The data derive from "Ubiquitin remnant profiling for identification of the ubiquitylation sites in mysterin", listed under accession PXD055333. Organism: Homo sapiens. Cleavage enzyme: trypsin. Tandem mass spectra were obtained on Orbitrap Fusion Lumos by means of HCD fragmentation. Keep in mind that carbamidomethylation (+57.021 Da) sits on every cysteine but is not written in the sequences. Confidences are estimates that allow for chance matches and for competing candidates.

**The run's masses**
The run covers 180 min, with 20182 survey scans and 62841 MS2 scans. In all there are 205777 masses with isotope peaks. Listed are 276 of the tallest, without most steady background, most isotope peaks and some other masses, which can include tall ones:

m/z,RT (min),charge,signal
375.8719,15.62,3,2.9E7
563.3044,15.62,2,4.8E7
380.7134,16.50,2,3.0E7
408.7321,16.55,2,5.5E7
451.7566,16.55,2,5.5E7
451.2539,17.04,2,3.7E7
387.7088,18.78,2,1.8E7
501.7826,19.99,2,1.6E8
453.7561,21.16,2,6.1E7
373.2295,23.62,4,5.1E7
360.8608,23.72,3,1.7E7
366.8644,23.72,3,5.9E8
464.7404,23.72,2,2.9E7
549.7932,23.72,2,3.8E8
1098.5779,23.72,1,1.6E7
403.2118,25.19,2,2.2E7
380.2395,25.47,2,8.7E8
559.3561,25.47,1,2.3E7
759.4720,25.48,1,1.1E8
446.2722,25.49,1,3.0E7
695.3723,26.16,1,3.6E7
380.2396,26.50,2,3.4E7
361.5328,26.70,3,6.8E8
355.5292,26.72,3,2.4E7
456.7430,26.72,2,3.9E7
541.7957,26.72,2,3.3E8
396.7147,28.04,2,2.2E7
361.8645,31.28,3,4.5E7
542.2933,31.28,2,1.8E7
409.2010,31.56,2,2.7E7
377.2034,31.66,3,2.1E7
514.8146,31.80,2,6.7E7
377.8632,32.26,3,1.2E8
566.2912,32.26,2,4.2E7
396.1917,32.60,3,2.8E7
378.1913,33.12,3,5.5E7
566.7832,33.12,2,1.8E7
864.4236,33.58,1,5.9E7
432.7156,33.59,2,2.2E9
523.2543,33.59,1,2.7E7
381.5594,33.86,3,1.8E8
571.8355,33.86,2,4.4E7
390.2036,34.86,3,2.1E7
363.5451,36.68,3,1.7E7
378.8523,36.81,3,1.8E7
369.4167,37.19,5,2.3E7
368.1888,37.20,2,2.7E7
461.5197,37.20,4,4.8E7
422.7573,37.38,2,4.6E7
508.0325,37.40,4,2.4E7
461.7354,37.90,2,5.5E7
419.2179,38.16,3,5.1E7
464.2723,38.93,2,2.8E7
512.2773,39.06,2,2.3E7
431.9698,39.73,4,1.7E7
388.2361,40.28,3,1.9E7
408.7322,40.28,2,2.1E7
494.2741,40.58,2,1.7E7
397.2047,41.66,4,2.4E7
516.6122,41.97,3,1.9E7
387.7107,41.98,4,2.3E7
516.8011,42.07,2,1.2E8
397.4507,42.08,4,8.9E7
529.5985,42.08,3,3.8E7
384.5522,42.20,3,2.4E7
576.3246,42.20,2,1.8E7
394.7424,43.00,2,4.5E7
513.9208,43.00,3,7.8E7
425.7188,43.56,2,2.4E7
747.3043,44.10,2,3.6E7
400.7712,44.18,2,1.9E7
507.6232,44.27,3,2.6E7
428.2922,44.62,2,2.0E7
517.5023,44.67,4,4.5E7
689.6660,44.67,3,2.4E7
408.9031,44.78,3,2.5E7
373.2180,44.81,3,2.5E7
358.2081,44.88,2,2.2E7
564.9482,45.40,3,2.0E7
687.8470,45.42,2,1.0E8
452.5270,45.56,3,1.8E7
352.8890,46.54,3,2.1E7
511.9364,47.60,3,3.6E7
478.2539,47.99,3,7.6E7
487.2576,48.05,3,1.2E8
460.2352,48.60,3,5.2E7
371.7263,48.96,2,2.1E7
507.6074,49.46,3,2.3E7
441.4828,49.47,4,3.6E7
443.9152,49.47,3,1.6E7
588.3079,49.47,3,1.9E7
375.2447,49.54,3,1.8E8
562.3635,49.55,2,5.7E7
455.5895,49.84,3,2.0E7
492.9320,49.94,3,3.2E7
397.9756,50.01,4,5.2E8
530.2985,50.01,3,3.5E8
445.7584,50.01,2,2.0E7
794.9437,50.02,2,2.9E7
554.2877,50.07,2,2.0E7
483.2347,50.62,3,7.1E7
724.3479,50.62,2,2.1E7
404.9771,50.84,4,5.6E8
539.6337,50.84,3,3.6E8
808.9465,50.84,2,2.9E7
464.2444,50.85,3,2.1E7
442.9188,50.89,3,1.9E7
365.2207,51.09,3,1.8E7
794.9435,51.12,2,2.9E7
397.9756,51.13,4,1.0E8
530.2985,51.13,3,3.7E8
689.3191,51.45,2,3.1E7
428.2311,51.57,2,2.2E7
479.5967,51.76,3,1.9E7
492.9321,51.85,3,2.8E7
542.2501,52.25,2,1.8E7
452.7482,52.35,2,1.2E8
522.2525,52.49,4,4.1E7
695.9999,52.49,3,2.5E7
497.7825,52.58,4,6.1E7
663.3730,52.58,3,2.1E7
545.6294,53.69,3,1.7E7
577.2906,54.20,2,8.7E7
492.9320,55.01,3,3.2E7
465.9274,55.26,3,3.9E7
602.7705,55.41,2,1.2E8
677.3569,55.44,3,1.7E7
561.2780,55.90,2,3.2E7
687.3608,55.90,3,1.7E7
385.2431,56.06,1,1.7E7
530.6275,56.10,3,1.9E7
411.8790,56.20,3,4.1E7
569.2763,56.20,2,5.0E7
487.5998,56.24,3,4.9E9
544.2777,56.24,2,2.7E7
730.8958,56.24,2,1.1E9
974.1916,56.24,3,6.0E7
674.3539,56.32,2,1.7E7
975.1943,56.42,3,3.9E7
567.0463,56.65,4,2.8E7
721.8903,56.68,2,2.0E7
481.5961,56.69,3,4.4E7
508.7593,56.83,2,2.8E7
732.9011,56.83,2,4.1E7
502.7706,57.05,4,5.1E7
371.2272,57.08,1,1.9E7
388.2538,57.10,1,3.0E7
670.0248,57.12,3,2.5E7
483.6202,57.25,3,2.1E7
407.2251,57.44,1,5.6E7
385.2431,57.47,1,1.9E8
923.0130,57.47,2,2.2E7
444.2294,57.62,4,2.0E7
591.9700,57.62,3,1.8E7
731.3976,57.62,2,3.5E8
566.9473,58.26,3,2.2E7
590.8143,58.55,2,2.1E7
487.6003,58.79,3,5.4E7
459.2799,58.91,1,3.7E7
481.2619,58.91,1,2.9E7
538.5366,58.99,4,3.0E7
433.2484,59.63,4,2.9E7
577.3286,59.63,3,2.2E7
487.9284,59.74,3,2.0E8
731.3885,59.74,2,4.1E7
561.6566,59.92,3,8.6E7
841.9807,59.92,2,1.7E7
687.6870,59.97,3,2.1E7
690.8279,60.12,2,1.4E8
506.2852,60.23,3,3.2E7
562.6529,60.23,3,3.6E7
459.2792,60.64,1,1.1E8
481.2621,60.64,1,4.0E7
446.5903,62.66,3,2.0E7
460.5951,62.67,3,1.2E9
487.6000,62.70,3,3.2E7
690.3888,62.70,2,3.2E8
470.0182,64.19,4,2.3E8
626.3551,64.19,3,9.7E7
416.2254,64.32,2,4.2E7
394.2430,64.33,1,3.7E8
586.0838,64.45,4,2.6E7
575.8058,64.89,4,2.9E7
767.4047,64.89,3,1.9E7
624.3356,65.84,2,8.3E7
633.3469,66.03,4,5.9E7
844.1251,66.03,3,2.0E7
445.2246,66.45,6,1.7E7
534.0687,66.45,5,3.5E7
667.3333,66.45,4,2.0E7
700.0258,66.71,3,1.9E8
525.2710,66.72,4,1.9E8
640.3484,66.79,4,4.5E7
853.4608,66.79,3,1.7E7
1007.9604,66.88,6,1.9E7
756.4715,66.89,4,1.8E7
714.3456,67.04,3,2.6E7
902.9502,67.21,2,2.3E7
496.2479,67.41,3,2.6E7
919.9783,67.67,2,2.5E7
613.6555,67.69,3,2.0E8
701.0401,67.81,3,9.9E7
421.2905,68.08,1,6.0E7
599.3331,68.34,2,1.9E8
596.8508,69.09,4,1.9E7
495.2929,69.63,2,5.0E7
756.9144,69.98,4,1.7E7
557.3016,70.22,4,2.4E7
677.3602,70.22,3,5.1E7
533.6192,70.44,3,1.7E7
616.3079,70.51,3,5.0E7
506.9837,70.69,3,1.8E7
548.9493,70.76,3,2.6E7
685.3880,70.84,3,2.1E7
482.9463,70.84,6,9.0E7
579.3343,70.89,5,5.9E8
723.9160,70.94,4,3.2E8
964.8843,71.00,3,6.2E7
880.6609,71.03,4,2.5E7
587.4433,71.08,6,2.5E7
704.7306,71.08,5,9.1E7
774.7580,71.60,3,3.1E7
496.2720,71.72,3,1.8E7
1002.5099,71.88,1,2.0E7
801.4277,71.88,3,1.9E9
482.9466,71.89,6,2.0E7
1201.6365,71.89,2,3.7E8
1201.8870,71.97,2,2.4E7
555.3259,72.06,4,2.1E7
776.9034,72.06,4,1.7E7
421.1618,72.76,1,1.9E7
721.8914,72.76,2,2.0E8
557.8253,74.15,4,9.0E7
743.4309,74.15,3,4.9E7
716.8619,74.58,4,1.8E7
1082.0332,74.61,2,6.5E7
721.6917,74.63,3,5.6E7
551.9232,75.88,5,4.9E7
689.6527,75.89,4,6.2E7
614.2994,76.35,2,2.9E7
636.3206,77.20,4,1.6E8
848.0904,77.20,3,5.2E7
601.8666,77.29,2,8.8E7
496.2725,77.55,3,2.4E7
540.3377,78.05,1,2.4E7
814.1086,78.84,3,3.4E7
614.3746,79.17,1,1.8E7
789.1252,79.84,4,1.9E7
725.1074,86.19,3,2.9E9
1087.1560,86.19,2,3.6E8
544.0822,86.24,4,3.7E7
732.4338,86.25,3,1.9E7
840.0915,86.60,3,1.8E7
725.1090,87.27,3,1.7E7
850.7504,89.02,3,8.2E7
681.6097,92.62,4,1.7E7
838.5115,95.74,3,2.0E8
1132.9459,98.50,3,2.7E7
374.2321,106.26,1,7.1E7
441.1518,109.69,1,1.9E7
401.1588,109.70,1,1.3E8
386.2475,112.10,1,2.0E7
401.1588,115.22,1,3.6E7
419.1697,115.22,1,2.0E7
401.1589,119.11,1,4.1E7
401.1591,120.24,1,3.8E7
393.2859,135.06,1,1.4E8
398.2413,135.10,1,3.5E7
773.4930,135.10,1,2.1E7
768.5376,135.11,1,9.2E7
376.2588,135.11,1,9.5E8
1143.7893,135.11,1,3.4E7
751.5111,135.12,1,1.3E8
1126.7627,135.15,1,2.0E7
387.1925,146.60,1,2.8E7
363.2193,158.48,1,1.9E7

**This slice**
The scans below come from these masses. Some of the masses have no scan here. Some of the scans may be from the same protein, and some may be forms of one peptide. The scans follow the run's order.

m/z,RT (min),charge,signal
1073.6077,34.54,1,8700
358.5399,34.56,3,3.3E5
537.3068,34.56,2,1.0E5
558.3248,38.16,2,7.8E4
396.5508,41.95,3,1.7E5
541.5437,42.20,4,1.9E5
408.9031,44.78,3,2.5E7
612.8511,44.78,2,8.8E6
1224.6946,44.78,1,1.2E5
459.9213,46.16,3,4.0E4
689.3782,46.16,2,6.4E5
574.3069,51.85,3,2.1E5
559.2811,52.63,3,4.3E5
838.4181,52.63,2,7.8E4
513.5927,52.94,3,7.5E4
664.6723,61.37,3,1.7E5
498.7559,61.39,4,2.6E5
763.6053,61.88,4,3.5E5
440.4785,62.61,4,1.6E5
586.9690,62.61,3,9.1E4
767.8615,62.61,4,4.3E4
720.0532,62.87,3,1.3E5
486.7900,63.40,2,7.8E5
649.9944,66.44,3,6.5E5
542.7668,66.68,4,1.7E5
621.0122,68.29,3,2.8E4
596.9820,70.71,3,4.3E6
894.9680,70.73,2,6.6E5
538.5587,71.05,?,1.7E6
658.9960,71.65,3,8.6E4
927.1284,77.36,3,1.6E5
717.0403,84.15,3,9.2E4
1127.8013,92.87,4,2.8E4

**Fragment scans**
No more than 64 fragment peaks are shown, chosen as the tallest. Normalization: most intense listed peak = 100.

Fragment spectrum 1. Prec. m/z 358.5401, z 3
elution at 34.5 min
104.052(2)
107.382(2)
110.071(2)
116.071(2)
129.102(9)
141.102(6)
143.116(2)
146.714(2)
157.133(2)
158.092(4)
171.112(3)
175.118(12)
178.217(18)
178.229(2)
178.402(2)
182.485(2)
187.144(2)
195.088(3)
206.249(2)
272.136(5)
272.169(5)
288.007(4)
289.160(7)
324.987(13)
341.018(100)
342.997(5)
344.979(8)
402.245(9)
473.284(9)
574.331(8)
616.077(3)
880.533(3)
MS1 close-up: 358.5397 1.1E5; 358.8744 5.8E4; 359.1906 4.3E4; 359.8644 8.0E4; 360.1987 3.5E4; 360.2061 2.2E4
Explained peaks: 175.12 = y1, 289.16 = y2, 402.25 = y3, 473.28 = y4, 574.33 = y5, 171.11 = b2, 158.09 = y1-NH3, 272.14 = y2-NH3, 143.12 = a2
Shortlist:
1) LGSK(+114.04)TALNR [high, 99%]
From: Kinase D-interacting substrate of 220 kDa (KIDINS220, Q9ULH0)

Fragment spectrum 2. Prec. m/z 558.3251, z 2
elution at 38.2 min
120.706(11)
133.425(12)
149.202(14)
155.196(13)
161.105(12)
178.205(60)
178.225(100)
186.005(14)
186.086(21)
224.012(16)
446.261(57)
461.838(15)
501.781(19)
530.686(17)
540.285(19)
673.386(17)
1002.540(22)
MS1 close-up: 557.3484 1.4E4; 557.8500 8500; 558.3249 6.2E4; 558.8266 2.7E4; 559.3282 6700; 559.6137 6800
Explained peaks: 446.26 = y4, 673.39 = y6, 1002.54 = y8, 501.78 = y8++, 540.29 = b4-NH3
Shortlist:
1) ISK(+114.04)NIPTTK [fairly high, 90%]
From: Kinase D-interacting substrate of 220 kDa (KIDINS220, Q9ULH0)

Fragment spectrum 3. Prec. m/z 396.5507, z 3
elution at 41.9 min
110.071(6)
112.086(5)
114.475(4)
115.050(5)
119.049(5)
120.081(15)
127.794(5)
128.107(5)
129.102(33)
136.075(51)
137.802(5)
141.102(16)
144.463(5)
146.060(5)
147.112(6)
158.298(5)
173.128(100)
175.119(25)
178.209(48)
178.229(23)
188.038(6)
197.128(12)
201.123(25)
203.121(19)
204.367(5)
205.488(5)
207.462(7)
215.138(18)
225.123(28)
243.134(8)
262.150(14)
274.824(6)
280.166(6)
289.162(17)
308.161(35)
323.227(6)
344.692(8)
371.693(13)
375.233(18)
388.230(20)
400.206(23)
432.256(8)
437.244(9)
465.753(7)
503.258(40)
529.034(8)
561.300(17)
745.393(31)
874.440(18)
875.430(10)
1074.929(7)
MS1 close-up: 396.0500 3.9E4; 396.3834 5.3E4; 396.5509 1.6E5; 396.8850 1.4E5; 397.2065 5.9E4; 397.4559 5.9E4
Explained peaks: 175.12 = y1, 289.16 = y2, 388.23 = y3, 503.26 = y4, 745.39 = y5, 874.44 = y6, 201.12 = b2, 173.13 = a2, 112.09 = imm R-NH3
Shortlist:
1) SLIEK(+114.04)DVNR [high, 99%]
From: TBC1 domain family member 15 (TBC1D15, Q8TC07)

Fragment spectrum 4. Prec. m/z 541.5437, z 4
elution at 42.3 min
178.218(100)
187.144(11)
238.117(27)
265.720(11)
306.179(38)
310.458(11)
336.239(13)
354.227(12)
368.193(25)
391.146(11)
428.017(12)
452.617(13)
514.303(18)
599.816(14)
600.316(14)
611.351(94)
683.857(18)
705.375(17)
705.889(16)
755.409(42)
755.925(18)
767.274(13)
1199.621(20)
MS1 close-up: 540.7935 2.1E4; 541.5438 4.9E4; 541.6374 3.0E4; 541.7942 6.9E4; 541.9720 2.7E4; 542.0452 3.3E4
Explained peaks: 514.30 = y5, 611.35 = y6, 306.18 = y6++, 599.82 = b11++, 683.86 = b13++, 368.19 = internal-PAQA, 600.32 = b11++ isotope
Shortlist:
1) AK(+114.04)DQTKAQAAAPASVPAQAPK [very low, 30%]
2) AKDQTK(+114.04)AQAAAPASVPAQAPK [very low, 25%]
3) other [low, 45%]
The site of the modification is ambiguous.
From: Large ribosomal subunit protein eL29 (RPL29, P47914), if the peptide is right

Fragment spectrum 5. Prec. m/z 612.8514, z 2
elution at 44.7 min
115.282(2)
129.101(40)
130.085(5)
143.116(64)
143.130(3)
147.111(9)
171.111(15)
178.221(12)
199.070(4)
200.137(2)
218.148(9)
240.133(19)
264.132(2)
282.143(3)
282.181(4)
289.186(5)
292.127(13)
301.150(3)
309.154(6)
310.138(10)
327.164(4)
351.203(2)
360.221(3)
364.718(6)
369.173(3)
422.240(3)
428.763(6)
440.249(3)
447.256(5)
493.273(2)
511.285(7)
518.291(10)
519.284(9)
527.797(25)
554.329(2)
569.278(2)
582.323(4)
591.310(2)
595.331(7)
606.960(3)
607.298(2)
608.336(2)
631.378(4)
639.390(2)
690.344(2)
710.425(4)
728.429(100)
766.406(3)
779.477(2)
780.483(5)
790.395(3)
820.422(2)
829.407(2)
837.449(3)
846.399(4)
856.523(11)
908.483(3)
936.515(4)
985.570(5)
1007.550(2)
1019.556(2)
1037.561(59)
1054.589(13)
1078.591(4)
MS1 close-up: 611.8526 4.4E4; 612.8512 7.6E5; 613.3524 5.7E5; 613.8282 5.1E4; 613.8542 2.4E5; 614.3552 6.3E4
Explained peaks: 147.11 = y1, 218.15 = y2, 289.19 = y3, 936.52 = b7, 1007.55 = b8, 1078.59 = b9, 129.10 = y1-H2O, 130.09 = y1-NH3, 200.14 = y2-H2O
Shortlist:
1) KRYGRFQAAK [fairly high, 90%]
From: Divergent protein kinase domain 2A (DIPK2A, Q8NDZ4)

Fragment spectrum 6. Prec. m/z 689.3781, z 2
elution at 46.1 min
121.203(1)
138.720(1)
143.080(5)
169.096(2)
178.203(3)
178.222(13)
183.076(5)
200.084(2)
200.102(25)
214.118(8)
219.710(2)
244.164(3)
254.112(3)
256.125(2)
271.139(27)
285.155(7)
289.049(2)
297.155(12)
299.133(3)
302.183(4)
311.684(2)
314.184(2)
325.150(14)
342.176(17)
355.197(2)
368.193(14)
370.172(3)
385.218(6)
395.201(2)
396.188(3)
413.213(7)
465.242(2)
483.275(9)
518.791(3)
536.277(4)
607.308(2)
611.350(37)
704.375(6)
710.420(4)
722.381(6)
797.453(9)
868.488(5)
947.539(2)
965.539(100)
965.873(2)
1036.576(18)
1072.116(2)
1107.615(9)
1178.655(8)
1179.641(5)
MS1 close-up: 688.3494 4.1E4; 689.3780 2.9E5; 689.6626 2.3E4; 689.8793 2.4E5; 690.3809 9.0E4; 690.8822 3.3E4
Explained peaks: 244.16 = y2, 611.35 = y6, 710.42 = y7, 797.45 = y8, 868.49 = y9, 965.54 = y10, 483.28 = y10++, 1036.58 = y11, 518.79 = y11++, 1107.62 = y12, 1178.66 = y13, 200.10 = b2, 271.14 = b3, 342.18 = b4, 413.21 = b5, 947.54 = y10-H2O, 183.08 = b2-NH3, 254.11 = b3-NH3, 325.15 = b4-NH3, 395.20 = b5-H2O, 396.19 = b5-NH3, 314.18 = a4, 385.22 = a5, 143.08 = internal-AA, 169.10 = internal-AP, 214.12 = internal-AAA, 297.16 = internal-PAQ, 355.20 = internal-PASV, 368.19 = internal-PAQA, 465.24 = internal-PAQAP
Shortlist:
1) AQAAAPASVPAQAPK [high, 99%]
From: Large ribosomal subunit protein eL29 (RPL29, P47914)

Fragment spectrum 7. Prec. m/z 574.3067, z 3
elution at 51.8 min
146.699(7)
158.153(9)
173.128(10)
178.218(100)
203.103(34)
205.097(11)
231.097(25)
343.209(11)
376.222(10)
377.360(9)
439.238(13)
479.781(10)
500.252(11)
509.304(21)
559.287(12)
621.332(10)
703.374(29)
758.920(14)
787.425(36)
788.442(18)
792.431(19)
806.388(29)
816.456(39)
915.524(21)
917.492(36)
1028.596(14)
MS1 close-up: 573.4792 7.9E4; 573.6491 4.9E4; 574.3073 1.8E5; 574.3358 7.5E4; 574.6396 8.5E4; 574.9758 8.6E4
Explained peaks: 703.37 = y5, 816.46 = y6, 915.52 = y7, 1028.60 = y8, 758.92 = y12++, 787.43 = y13++, 205.10 = b2, 806.39 = b7
Shortlist:
1) FGMNDKIVIEK(+114.04)QGK [medium, 80%]
2) FGMNDKIVIEKQGK(+114.04) [very low, 10%]
The site of the modification is ambiguous.
From: AP-2 complex subunit mu (AP2M1, Q96CW1)

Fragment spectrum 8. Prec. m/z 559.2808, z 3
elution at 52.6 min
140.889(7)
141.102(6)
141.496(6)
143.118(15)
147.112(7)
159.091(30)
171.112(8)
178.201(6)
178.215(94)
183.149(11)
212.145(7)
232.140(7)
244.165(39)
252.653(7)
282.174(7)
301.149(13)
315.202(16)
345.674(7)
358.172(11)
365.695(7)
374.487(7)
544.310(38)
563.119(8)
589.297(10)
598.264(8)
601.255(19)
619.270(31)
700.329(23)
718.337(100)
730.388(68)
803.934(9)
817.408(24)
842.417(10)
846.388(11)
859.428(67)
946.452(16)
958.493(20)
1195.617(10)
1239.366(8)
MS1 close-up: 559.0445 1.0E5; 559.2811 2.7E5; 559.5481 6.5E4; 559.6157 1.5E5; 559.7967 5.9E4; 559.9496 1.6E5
Explained peaks: 147.11 = y1, 244.17 = y2, 315.20 = y3, 544.31 = y5, 730.39 = y6, 365.70 = y6++, 859.43 = y7, 958.49 = y8, 358.17 = b2, 619.27 = b5, 718.34 = b6, 817.41 = b7, 946.45 = b8, 842.42 = y7-NH3, 601.26 = b5-H2O, 700.33 = b6-H2O, 301.15 = internal-TQA, 159.09 = imm W
Shortlist:
1) K(+114.04)DSSSVVEWTQAPK [high, 99%]
From: TBC1 domain family member 15 (TBC1D15, Q8TC07)

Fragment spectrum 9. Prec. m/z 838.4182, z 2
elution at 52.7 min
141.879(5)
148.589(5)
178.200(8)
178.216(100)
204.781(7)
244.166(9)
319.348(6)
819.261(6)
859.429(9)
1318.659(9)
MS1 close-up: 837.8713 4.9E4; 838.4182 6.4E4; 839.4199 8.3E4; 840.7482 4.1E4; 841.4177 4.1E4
Explained peaks: 244.17 = y2, 859.43 = y7, 1318.66 = y12
Shortlist:
1) K(+114.04)DSSSVVEWTQAPK [low, 60%]
2) other [low, 40%]
From: TBC1 domain family member 15 (TBC1D15, Q8TC07), if the peptide is right

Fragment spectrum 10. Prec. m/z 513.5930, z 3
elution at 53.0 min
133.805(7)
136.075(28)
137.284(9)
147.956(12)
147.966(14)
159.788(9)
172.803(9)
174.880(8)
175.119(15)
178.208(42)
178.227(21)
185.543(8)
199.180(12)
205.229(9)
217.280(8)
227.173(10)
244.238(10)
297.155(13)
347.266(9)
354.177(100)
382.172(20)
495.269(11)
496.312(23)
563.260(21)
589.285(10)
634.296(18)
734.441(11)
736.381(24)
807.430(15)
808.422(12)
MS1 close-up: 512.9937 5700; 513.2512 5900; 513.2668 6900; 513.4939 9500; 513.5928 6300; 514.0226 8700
Explained peaks: none
Shortlist: unidentified

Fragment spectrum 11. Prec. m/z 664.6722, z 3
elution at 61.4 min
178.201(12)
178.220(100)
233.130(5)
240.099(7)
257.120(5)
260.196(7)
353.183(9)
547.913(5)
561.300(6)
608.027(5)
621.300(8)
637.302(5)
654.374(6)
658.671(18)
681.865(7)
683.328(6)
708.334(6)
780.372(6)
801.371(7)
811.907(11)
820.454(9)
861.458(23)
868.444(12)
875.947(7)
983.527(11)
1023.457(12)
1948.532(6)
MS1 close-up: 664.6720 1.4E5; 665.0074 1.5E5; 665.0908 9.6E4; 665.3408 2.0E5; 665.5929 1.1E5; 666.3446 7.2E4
Explained peaks: 260.20 = y2, 820.45 = y7, 983.53 = y8, 681.87 = y10++, 811.91 = y12++, 868.44 = y13++, 257.12 = b2, 240.10 = b2-NH3, 353.18 = b3-NH3, 801.37 = b12-H2O++, 658.67 = p-H2O+++
Shortlist:
1) QQIMEK(+114.04)HYGFNEILK [fairly high, 90%]
From: TBC1 domain family member 15 (TBC1D15, Q8TC07)

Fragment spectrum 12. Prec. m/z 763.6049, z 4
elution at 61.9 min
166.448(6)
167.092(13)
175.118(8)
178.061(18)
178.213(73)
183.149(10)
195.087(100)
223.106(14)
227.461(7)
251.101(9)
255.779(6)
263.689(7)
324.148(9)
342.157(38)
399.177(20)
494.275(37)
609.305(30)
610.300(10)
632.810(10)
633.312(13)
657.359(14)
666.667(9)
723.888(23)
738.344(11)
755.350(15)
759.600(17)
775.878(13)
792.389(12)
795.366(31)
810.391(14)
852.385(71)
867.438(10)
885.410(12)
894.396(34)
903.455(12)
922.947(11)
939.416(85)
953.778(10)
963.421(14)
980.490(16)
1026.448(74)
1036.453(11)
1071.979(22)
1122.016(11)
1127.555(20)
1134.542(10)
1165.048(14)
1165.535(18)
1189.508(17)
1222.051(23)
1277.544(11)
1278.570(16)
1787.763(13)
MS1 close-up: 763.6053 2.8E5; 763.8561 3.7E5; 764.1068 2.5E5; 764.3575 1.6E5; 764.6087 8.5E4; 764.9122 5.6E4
Explained peaks: 175.12 = y1, 494.28 = y4, 738.34 = y6, 795.37 = y7, 852.39 = y8, 939.42 = y9, 1026.45 = y10, 1189.51 = y11, 1787.76 = y16, 894.40 = y16++, 1036.45 = y18++, 1071.98 = y19++, 1165.05 = y21++, 1278.57 = y23++, 195.09 = b2, 342.16 = b3, 399.18 = b4, 609.31 = b6, 810.39 = b8, 980.49 = b10, 1127.56 = b11, 632.81 = b12++, 1222.05 = b23++, 324.15 = b3-H2O, 792.39 = b8-H2O, 922.95 = b17-H2O++, 167.09 = a2, 223.11 = internal-SY-CO, 251.10 = internal-SY, 633.31 = b12++ isotope
Shortlist:
1) GHFGPINSVAFHPDGK(+114.04)SYSSGGEDGYVR [high, 99%]
From: Eukaryotic translation initiation factor 3 subunit I (EIF3I, Q13347)

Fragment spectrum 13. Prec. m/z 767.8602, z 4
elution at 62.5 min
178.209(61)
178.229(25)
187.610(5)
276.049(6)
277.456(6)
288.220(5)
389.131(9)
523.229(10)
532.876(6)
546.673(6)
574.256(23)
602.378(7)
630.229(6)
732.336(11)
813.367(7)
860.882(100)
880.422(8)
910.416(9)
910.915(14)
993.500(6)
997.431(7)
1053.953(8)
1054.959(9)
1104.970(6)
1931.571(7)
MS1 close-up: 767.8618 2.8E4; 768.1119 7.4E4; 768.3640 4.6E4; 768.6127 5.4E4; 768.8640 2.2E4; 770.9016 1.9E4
Explained peaks: 732.34 = y13++, 860.88 = y15++, 574.26 = y15+++, 910.42 = y16++, 1053.95 = y19++, 389.13 = internal-TN(+0.98)GD, 910.92 = y16++ isotope
Shortlist:
1) K(+114.04)FLVTSATN(+0.98)GDVPCSDTTGIQEDADRR [low, 60%]
2) other [low, 40%]
From: Kinase D-interacting substrate of 220 kDa (KIDINS220, Q9ULH0), if the peptide is right

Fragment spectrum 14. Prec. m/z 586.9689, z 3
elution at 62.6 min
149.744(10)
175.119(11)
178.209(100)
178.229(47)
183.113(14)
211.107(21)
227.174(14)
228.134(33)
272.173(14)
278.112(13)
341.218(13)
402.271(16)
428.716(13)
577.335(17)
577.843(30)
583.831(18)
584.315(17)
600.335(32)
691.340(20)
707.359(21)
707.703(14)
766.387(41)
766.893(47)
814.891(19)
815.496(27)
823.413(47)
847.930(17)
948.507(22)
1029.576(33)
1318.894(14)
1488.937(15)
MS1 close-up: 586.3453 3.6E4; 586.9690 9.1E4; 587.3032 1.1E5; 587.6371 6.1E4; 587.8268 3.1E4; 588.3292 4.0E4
Explained peaks: 175.12 = y1, 815.50 = y5, 1029.58 = y7, 583.83 = y8++, 766.39 = y11++, 823.41 = y12++, 228.13 = b2, 814.89 = y12-NH3++, 211.11 = b2-NH3, 766.89 = y11++ isotope
Shortlist:
1) LNYSDHDVIK(+114.04)WVR [high, 99%]
From: AP-2 complex subunit mu (AP2M1, Q96CW1)

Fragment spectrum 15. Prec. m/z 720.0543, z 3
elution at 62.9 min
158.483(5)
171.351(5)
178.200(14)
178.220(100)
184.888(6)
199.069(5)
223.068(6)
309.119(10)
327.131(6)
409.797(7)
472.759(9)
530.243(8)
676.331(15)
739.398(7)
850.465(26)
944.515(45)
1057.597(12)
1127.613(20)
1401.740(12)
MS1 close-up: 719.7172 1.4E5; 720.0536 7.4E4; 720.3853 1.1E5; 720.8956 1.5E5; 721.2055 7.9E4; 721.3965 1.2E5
Explained peaks: 944.52 = y7, 472.76 = y7++, 1057.60 = y8, 850.47 = y14++, 199.07 = b2-H2O, 327.13 = b3-H2O
Shortlist:
1) ESQISAEIELLPTNDK(+114.04)KK via the M+1 peak [very low, 30%]
2) ESQISAEIELLPTNDKK(+114.04)K via the M+1 peak [very low, 30%]
3) other [low, 40%]
The site of the modification is ambiguous.
From: AP-2 complex subunit mu (AP2M1, Q96CW1), if the peptide is right

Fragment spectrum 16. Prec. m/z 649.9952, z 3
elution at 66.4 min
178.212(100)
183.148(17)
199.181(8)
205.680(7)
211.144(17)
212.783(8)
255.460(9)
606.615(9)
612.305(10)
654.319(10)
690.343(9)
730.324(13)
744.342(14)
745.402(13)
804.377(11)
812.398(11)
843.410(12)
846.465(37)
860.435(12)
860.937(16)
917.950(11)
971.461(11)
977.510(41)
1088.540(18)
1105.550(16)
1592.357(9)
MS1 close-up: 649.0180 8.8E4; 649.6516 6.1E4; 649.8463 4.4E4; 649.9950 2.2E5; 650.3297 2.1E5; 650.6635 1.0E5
Explained peaks: 846.47 = y6, 977.51 = y7, 1105.55 = y8, 917.95 = y14++, 211.14 = b2, 744.34 = b6, 843.41 = b7, 971.46 = b8, 1088.54 = y8-NH3, 183.15 = a2, 730.32 = internal-PLMECV
Shortlist:
1) LPLMECVQMTK(+114.04)EVQK [fairly high, 90%]
From: ATP-dependent 6-phosphofructokinase, liver type (PFKL, P17858)

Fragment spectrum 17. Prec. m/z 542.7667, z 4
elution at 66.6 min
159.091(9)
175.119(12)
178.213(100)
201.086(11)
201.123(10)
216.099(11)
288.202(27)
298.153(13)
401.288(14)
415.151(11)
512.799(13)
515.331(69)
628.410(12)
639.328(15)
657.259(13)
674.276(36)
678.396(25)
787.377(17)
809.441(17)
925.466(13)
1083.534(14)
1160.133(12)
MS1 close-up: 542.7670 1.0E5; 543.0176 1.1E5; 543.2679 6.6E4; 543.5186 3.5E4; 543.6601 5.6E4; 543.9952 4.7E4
Explained peaks: 175.12 = y1, 288.20 = y2, 401.29 = y3, 515.33 = y4, 678.40 = y5, 809.44 = y6, 674.28 = b5, 787.38 = b6, 639.33 = y9-NH3++, 298.15 = b2-NH3, 657.26 = b5-NH3, 201.12 = internal-IS, 216.10 = internal-SQ, 159.09 = imm W
Shortlist:
1) WKDEDISQK(+114.04)DMYNIIR [high, 98%]
From: Holocytochrome c-type synthase (HCCS, P53701)

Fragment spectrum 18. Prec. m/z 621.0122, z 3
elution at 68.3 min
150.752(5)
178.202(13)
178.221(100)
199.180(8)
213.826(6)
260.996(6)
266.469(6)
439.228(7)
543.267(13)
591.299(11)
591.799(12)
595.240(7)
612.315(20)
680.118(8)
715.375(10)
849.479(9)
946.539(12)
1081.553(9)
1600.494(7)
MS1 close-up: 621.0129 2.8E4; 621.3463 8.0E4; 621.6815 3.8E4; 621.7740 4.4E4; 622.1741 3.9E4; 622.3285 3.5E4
Explained peaks: 849.48 = y6, 946.54 = y7, 439.23 = b5, 715.38 = b7
Shortlist:
1) IPGGNIYISPLK(+114.04)SPYK [medium, 75%]
2) IPGGNIYISPLKSPYK(+114.04) [very low, 15%]
The site of the modification is ambiguous.
From: Retinoblastoma-associated protein (RB1, P06400)

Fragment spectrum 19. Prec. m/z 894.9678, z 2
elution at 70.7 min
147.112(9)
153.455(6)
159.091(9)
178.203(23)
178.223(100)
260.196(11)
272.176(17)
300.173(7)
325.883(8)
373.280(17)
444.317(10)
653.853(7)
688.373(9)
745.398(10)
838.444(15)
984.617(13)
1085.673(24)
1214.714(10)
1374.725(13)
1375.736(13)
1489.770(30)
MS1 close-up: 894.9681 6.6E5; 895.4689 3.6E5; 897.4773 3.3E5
Explained peaks: 147.11 = y1, 260.20 = y2, 373.28 = y3, 444.32 = y4, 984.62 = y8, 1085.67 = y9, 1214.71 = y10, 1374.73 = y11, 1489.77 = y12, 745.40 = y12++, 838.44 = y13++, 300.17 = b2, 272.18 = a2, 159.09 = imm W, 1375.74 = y11 isotope
Shortlist:
1) LWDCETGK(+114.04)QLALLK [high, 99%]
From: Eukaryotic translation initiation factor 3 subunit I (EIF3I, Q13347)

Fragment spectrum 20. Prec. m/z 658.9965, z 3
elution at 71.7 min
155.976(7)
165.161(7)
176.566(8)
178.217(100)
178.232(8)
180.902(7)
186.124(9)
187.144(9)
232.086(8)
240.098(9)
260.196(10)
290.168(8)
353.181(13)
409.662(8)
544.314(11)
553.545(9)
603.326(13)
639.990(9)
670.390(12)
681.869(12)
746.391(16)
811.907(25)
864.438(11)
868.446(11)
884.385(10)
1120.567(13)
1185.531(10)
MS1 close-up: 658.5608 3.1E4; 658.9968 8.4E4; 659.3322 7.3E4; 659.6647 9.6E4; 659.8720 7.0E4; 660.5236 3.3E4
Relative to scan 11, the neutral mass is about 17.03 Da lighter. The peaks in common include that scan's y2, y10++, y12++ and y13++. Moved by the same mass: scan 11's b2 to 240.10.
Explained peaks: 260.20 = y2, 187.14 = y3++, 1120.57 = y9, 681.87 = y10++, 746.39 = y11++, 811.91 = y12++, 868.45 = y13++, 240.10 = b2, 353.18 = b3
Shortlist:
1) (-17.03)-QQIMEK(+114.04)HYGFNEILK [fairly high, 95%]
From: TBC1 domain family member 15 (TBC1D15, Q8TC07)

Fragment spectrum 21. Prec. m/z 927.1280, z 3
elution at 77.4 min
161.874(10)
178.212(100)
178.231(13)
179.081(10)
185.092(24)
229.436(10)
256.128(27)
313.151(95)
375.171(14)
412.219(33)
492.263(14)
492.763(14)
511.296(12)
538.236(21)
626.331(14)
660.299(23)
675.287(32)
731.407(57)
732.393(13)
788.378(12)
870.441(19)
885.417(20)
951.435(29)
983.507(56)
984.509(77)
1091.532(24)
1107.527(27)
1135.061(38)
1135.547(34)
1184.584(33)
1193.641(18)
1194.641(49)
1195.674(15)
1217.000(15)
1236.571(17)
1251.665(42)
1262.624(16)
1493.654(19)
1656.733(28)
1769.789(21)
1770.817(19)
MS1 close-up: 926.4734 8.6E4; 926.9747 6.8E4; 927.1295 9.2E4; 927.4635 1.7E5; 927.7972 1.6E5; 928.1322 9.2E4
Explained peaks: 538.24 = y5, 675.29 = y6, 788.38 = y7, 951.44 = y8, 1107.53 = y10, 1236.57 = y11, 1493.65 = y13, 1656.73 = y14, 1769.79 = y15, 885.42 = y15++, 1091.53 = y18++, 1135.06 = y19++, 1184.58 = y20++, 1262.62 = y22++, 185.09 = b2, 256.13 = b3, 313.15 = b4, 412.22 = b5, 511.30 = b6
Shortlist:
1) (+42.01)-AAAGVVSGK(+114.04)IIYEQEGVYIHSSCGK [high, 99%]
From: TBC1 domain family member 15 (TBC1D15, Q8TC07)

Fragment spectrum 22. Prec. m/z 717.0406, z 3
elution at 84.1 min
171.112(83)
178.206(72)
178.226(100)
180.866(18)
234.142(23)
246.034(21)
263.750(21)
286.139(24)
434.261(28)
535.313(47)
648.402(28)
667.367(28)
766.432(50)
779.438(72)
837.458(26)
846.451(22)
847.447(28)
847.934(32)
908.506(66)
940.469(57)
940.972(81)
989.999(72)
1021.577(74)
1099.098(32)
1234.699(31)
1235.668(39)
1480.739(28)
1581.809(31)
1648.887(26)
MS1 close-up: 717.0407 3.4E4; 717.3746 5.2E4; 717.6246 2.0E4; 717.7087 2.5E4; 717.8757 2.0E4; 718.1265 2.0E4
Explained peaks: 234.14 = y2, 434.26 = y4, 535.31 = y5, 648.40 = y6, 779.44 = y7, 1021.58 = y8, 1235.67 = y10, 847.45 = y14++, 940.47 = y16++, 990.00 = y17++, 171.11 = b2, 286.14 = internal-VGE, 940.97 = y16++ isotope
Shortlist:
1) VAVGELTDEDVK(+114.04)MITSLSK [high, 99%]
From: DNA replication licensing factor MCM2 (MCM2, P49736)

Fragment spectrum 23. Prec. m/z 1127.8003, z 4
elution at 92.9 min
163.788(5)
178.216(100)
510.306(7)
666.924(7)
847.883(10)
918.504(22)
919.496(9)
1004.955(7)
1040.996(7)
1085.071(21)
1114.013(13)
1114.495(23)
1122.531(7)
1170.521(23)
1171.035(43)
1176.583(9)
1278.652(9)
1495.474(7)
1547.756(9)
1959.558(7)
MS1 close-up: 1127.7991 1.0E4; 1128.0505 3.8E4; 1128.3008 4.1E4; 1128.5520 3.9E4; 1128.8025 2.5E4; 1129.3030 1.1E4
Explained peaks: 918.50 = y8, 1176.58 = y10, 1085.07 = y18++, 1170.52 = b22++, 510.31 = internal-PGLK(+114.04)
Shortlist:
1) GSDPSTHQRPPSEMADFLSDAIPGLK(+114.04)INQQEEPGFEVITR [low, 60%]
2) other [low, 40%]
From: TBC1 domain family member 15 (TBC1D15, Q8TC07), if the peptide is right

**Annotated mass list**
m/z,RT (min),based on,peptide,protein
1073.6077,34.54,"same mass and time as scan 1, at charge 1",LGSK(+114.04)TALNR,KIDINS220
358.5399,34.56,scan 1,LGSK(+114.04)TALNR,KIDINS220
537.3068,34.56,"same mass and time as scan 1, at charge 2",LGSK(+114.04)TALNR,KIDINS220
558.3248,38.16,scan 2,ISK(+114.04)NIPTTK,KIDINS220
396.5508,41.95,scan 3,SLIEK(+114.04)DVNR,TBC1D15
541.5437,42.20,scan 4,AK(+114.04)DQTKAQAAAPASVPAQAPK (only a guess),"RPL29, if the peptide is right"
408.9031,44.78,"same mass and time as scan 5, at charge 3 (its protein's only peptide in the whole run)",KRYGRFQAAK,DIPK2A (rests on one peptide)
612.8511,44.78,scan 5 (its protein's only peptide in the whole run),KRYGRFQAAK,DIPK2A (rests on one peptide)
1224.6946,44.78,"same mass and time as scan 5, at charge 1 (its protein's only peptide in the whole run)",KRYGRFQAAK,DIPK2A (rests on one peptide)
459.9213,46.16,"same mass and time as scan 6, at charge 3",AQAAAPASVPAQAPK,RPL29
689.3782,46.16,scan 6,AQAAAPASVPAQAPK,RPL29
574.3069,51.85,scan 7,FGMNDKIVIEK(+114.04)QGK (site uncertain),AP2M1
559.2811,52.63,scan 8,K(+114.04)DSSSVVEWTQAPK,TBC1D15
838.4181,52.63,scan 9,K(+114.04)DSSSVVEWTQAPK (uncertain),"TBC1D15, if the peptide is right"
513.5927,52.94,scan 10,no label,-
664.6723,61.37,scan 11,QQIMEK(+114.04)HYGFNEILK,TBC1D15
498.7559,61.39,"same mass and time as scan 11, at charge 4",QQIMEK(+114.04)HYGFNEILK,TBC1D15
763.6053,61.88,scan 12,GHFGPINSVAFHPDGK(+114.04)SYSSGGEDGYVR,EIF3I
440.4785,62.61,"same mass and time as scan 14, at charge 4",LNYSDHDVIK(+114.04)WVR,AP2M1
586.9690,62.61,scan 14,LNYSDHDVIK(+114.04)WVR,AP2M1
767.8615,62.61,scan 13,K(+114.04)FLVTSATN(+0.98)GDVPCSDTTGIQEDADRR (uncertain),"KIDINS220, if the peptide is right"
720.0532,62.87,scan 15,ESQISAEIELLPTNDK(+114.04)KK via the M+1 peak (only a guess),"AP2M1, if the peptide is right"
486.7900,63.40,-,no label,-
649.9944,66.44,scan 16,LPLMECVQMTK(+114.04)EVQK,PFKL
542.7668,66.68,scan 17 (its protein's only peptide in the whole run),WKDEDISQK(+114.04)DMYNIIR,HCCS (rests on one peptide)
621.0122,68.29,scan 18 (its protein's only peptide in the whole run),IPGGNIYISPLK(+114.04)SPYK (site uncertain),RB1 (rests on one peptide)
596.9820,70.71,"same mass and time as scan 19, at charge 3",LWDCETGK(+114.04)QLALLK,EIF3I
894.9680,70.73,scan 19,LWDCETGK(+114.04)QLALLK,EIF3I
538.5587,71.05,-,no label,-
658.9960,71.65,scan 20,(-17.03)-QQIMEK(+114.04)HYGFNEILK,TBC1D15
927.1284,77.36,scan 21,(+42.01)-AAAGVVSGK(+114.04)IIYEQEGVYIHSSCGK,TBC1D15
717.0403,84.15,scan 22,VAVGELTDEDVK(+114.04)MITSLSK,MCM2
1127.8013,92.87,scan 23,GSDPSTHQRPPSEMADFLSDAIPGLK(+114.04)INQQEEPGFEVITR (uncertain),"TBC1D15, if the peptide is right"

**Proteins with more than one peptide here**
- Scans 1 and 2: 2 peptides of Kinase D-interacting substrate of 220 kDa (KIDINS220, Q9ULH0). These scans cover residues 892-900 and 1005-1013 of its 1771 residues. Scan 13 may belong here too.
- Scans 3, 8, 11, 20 and 21: 4 peptides of TBC1 domain family member 15 (TBC1D15, Q8TC07). These scans cover residues 2-26, 68-81, 409-417 and 575-589 of its 691 residues. Scans 9 and 23 may belong here too.
- Scans 7 and 14: 2 peptides of AP-2 complex subunit mu (AP2M1, Q96CW1). These scans cover residues 214-227 and 411-423 of its 435 residues. Scan 15 may belong here too.
- Scans 12 and 19: 2 peptides of Eukaryotic translation initiation factor 3 subunit I (EIF3I, Q13347). These scans cover residues 78-91 and 283-310 of its 325 residues.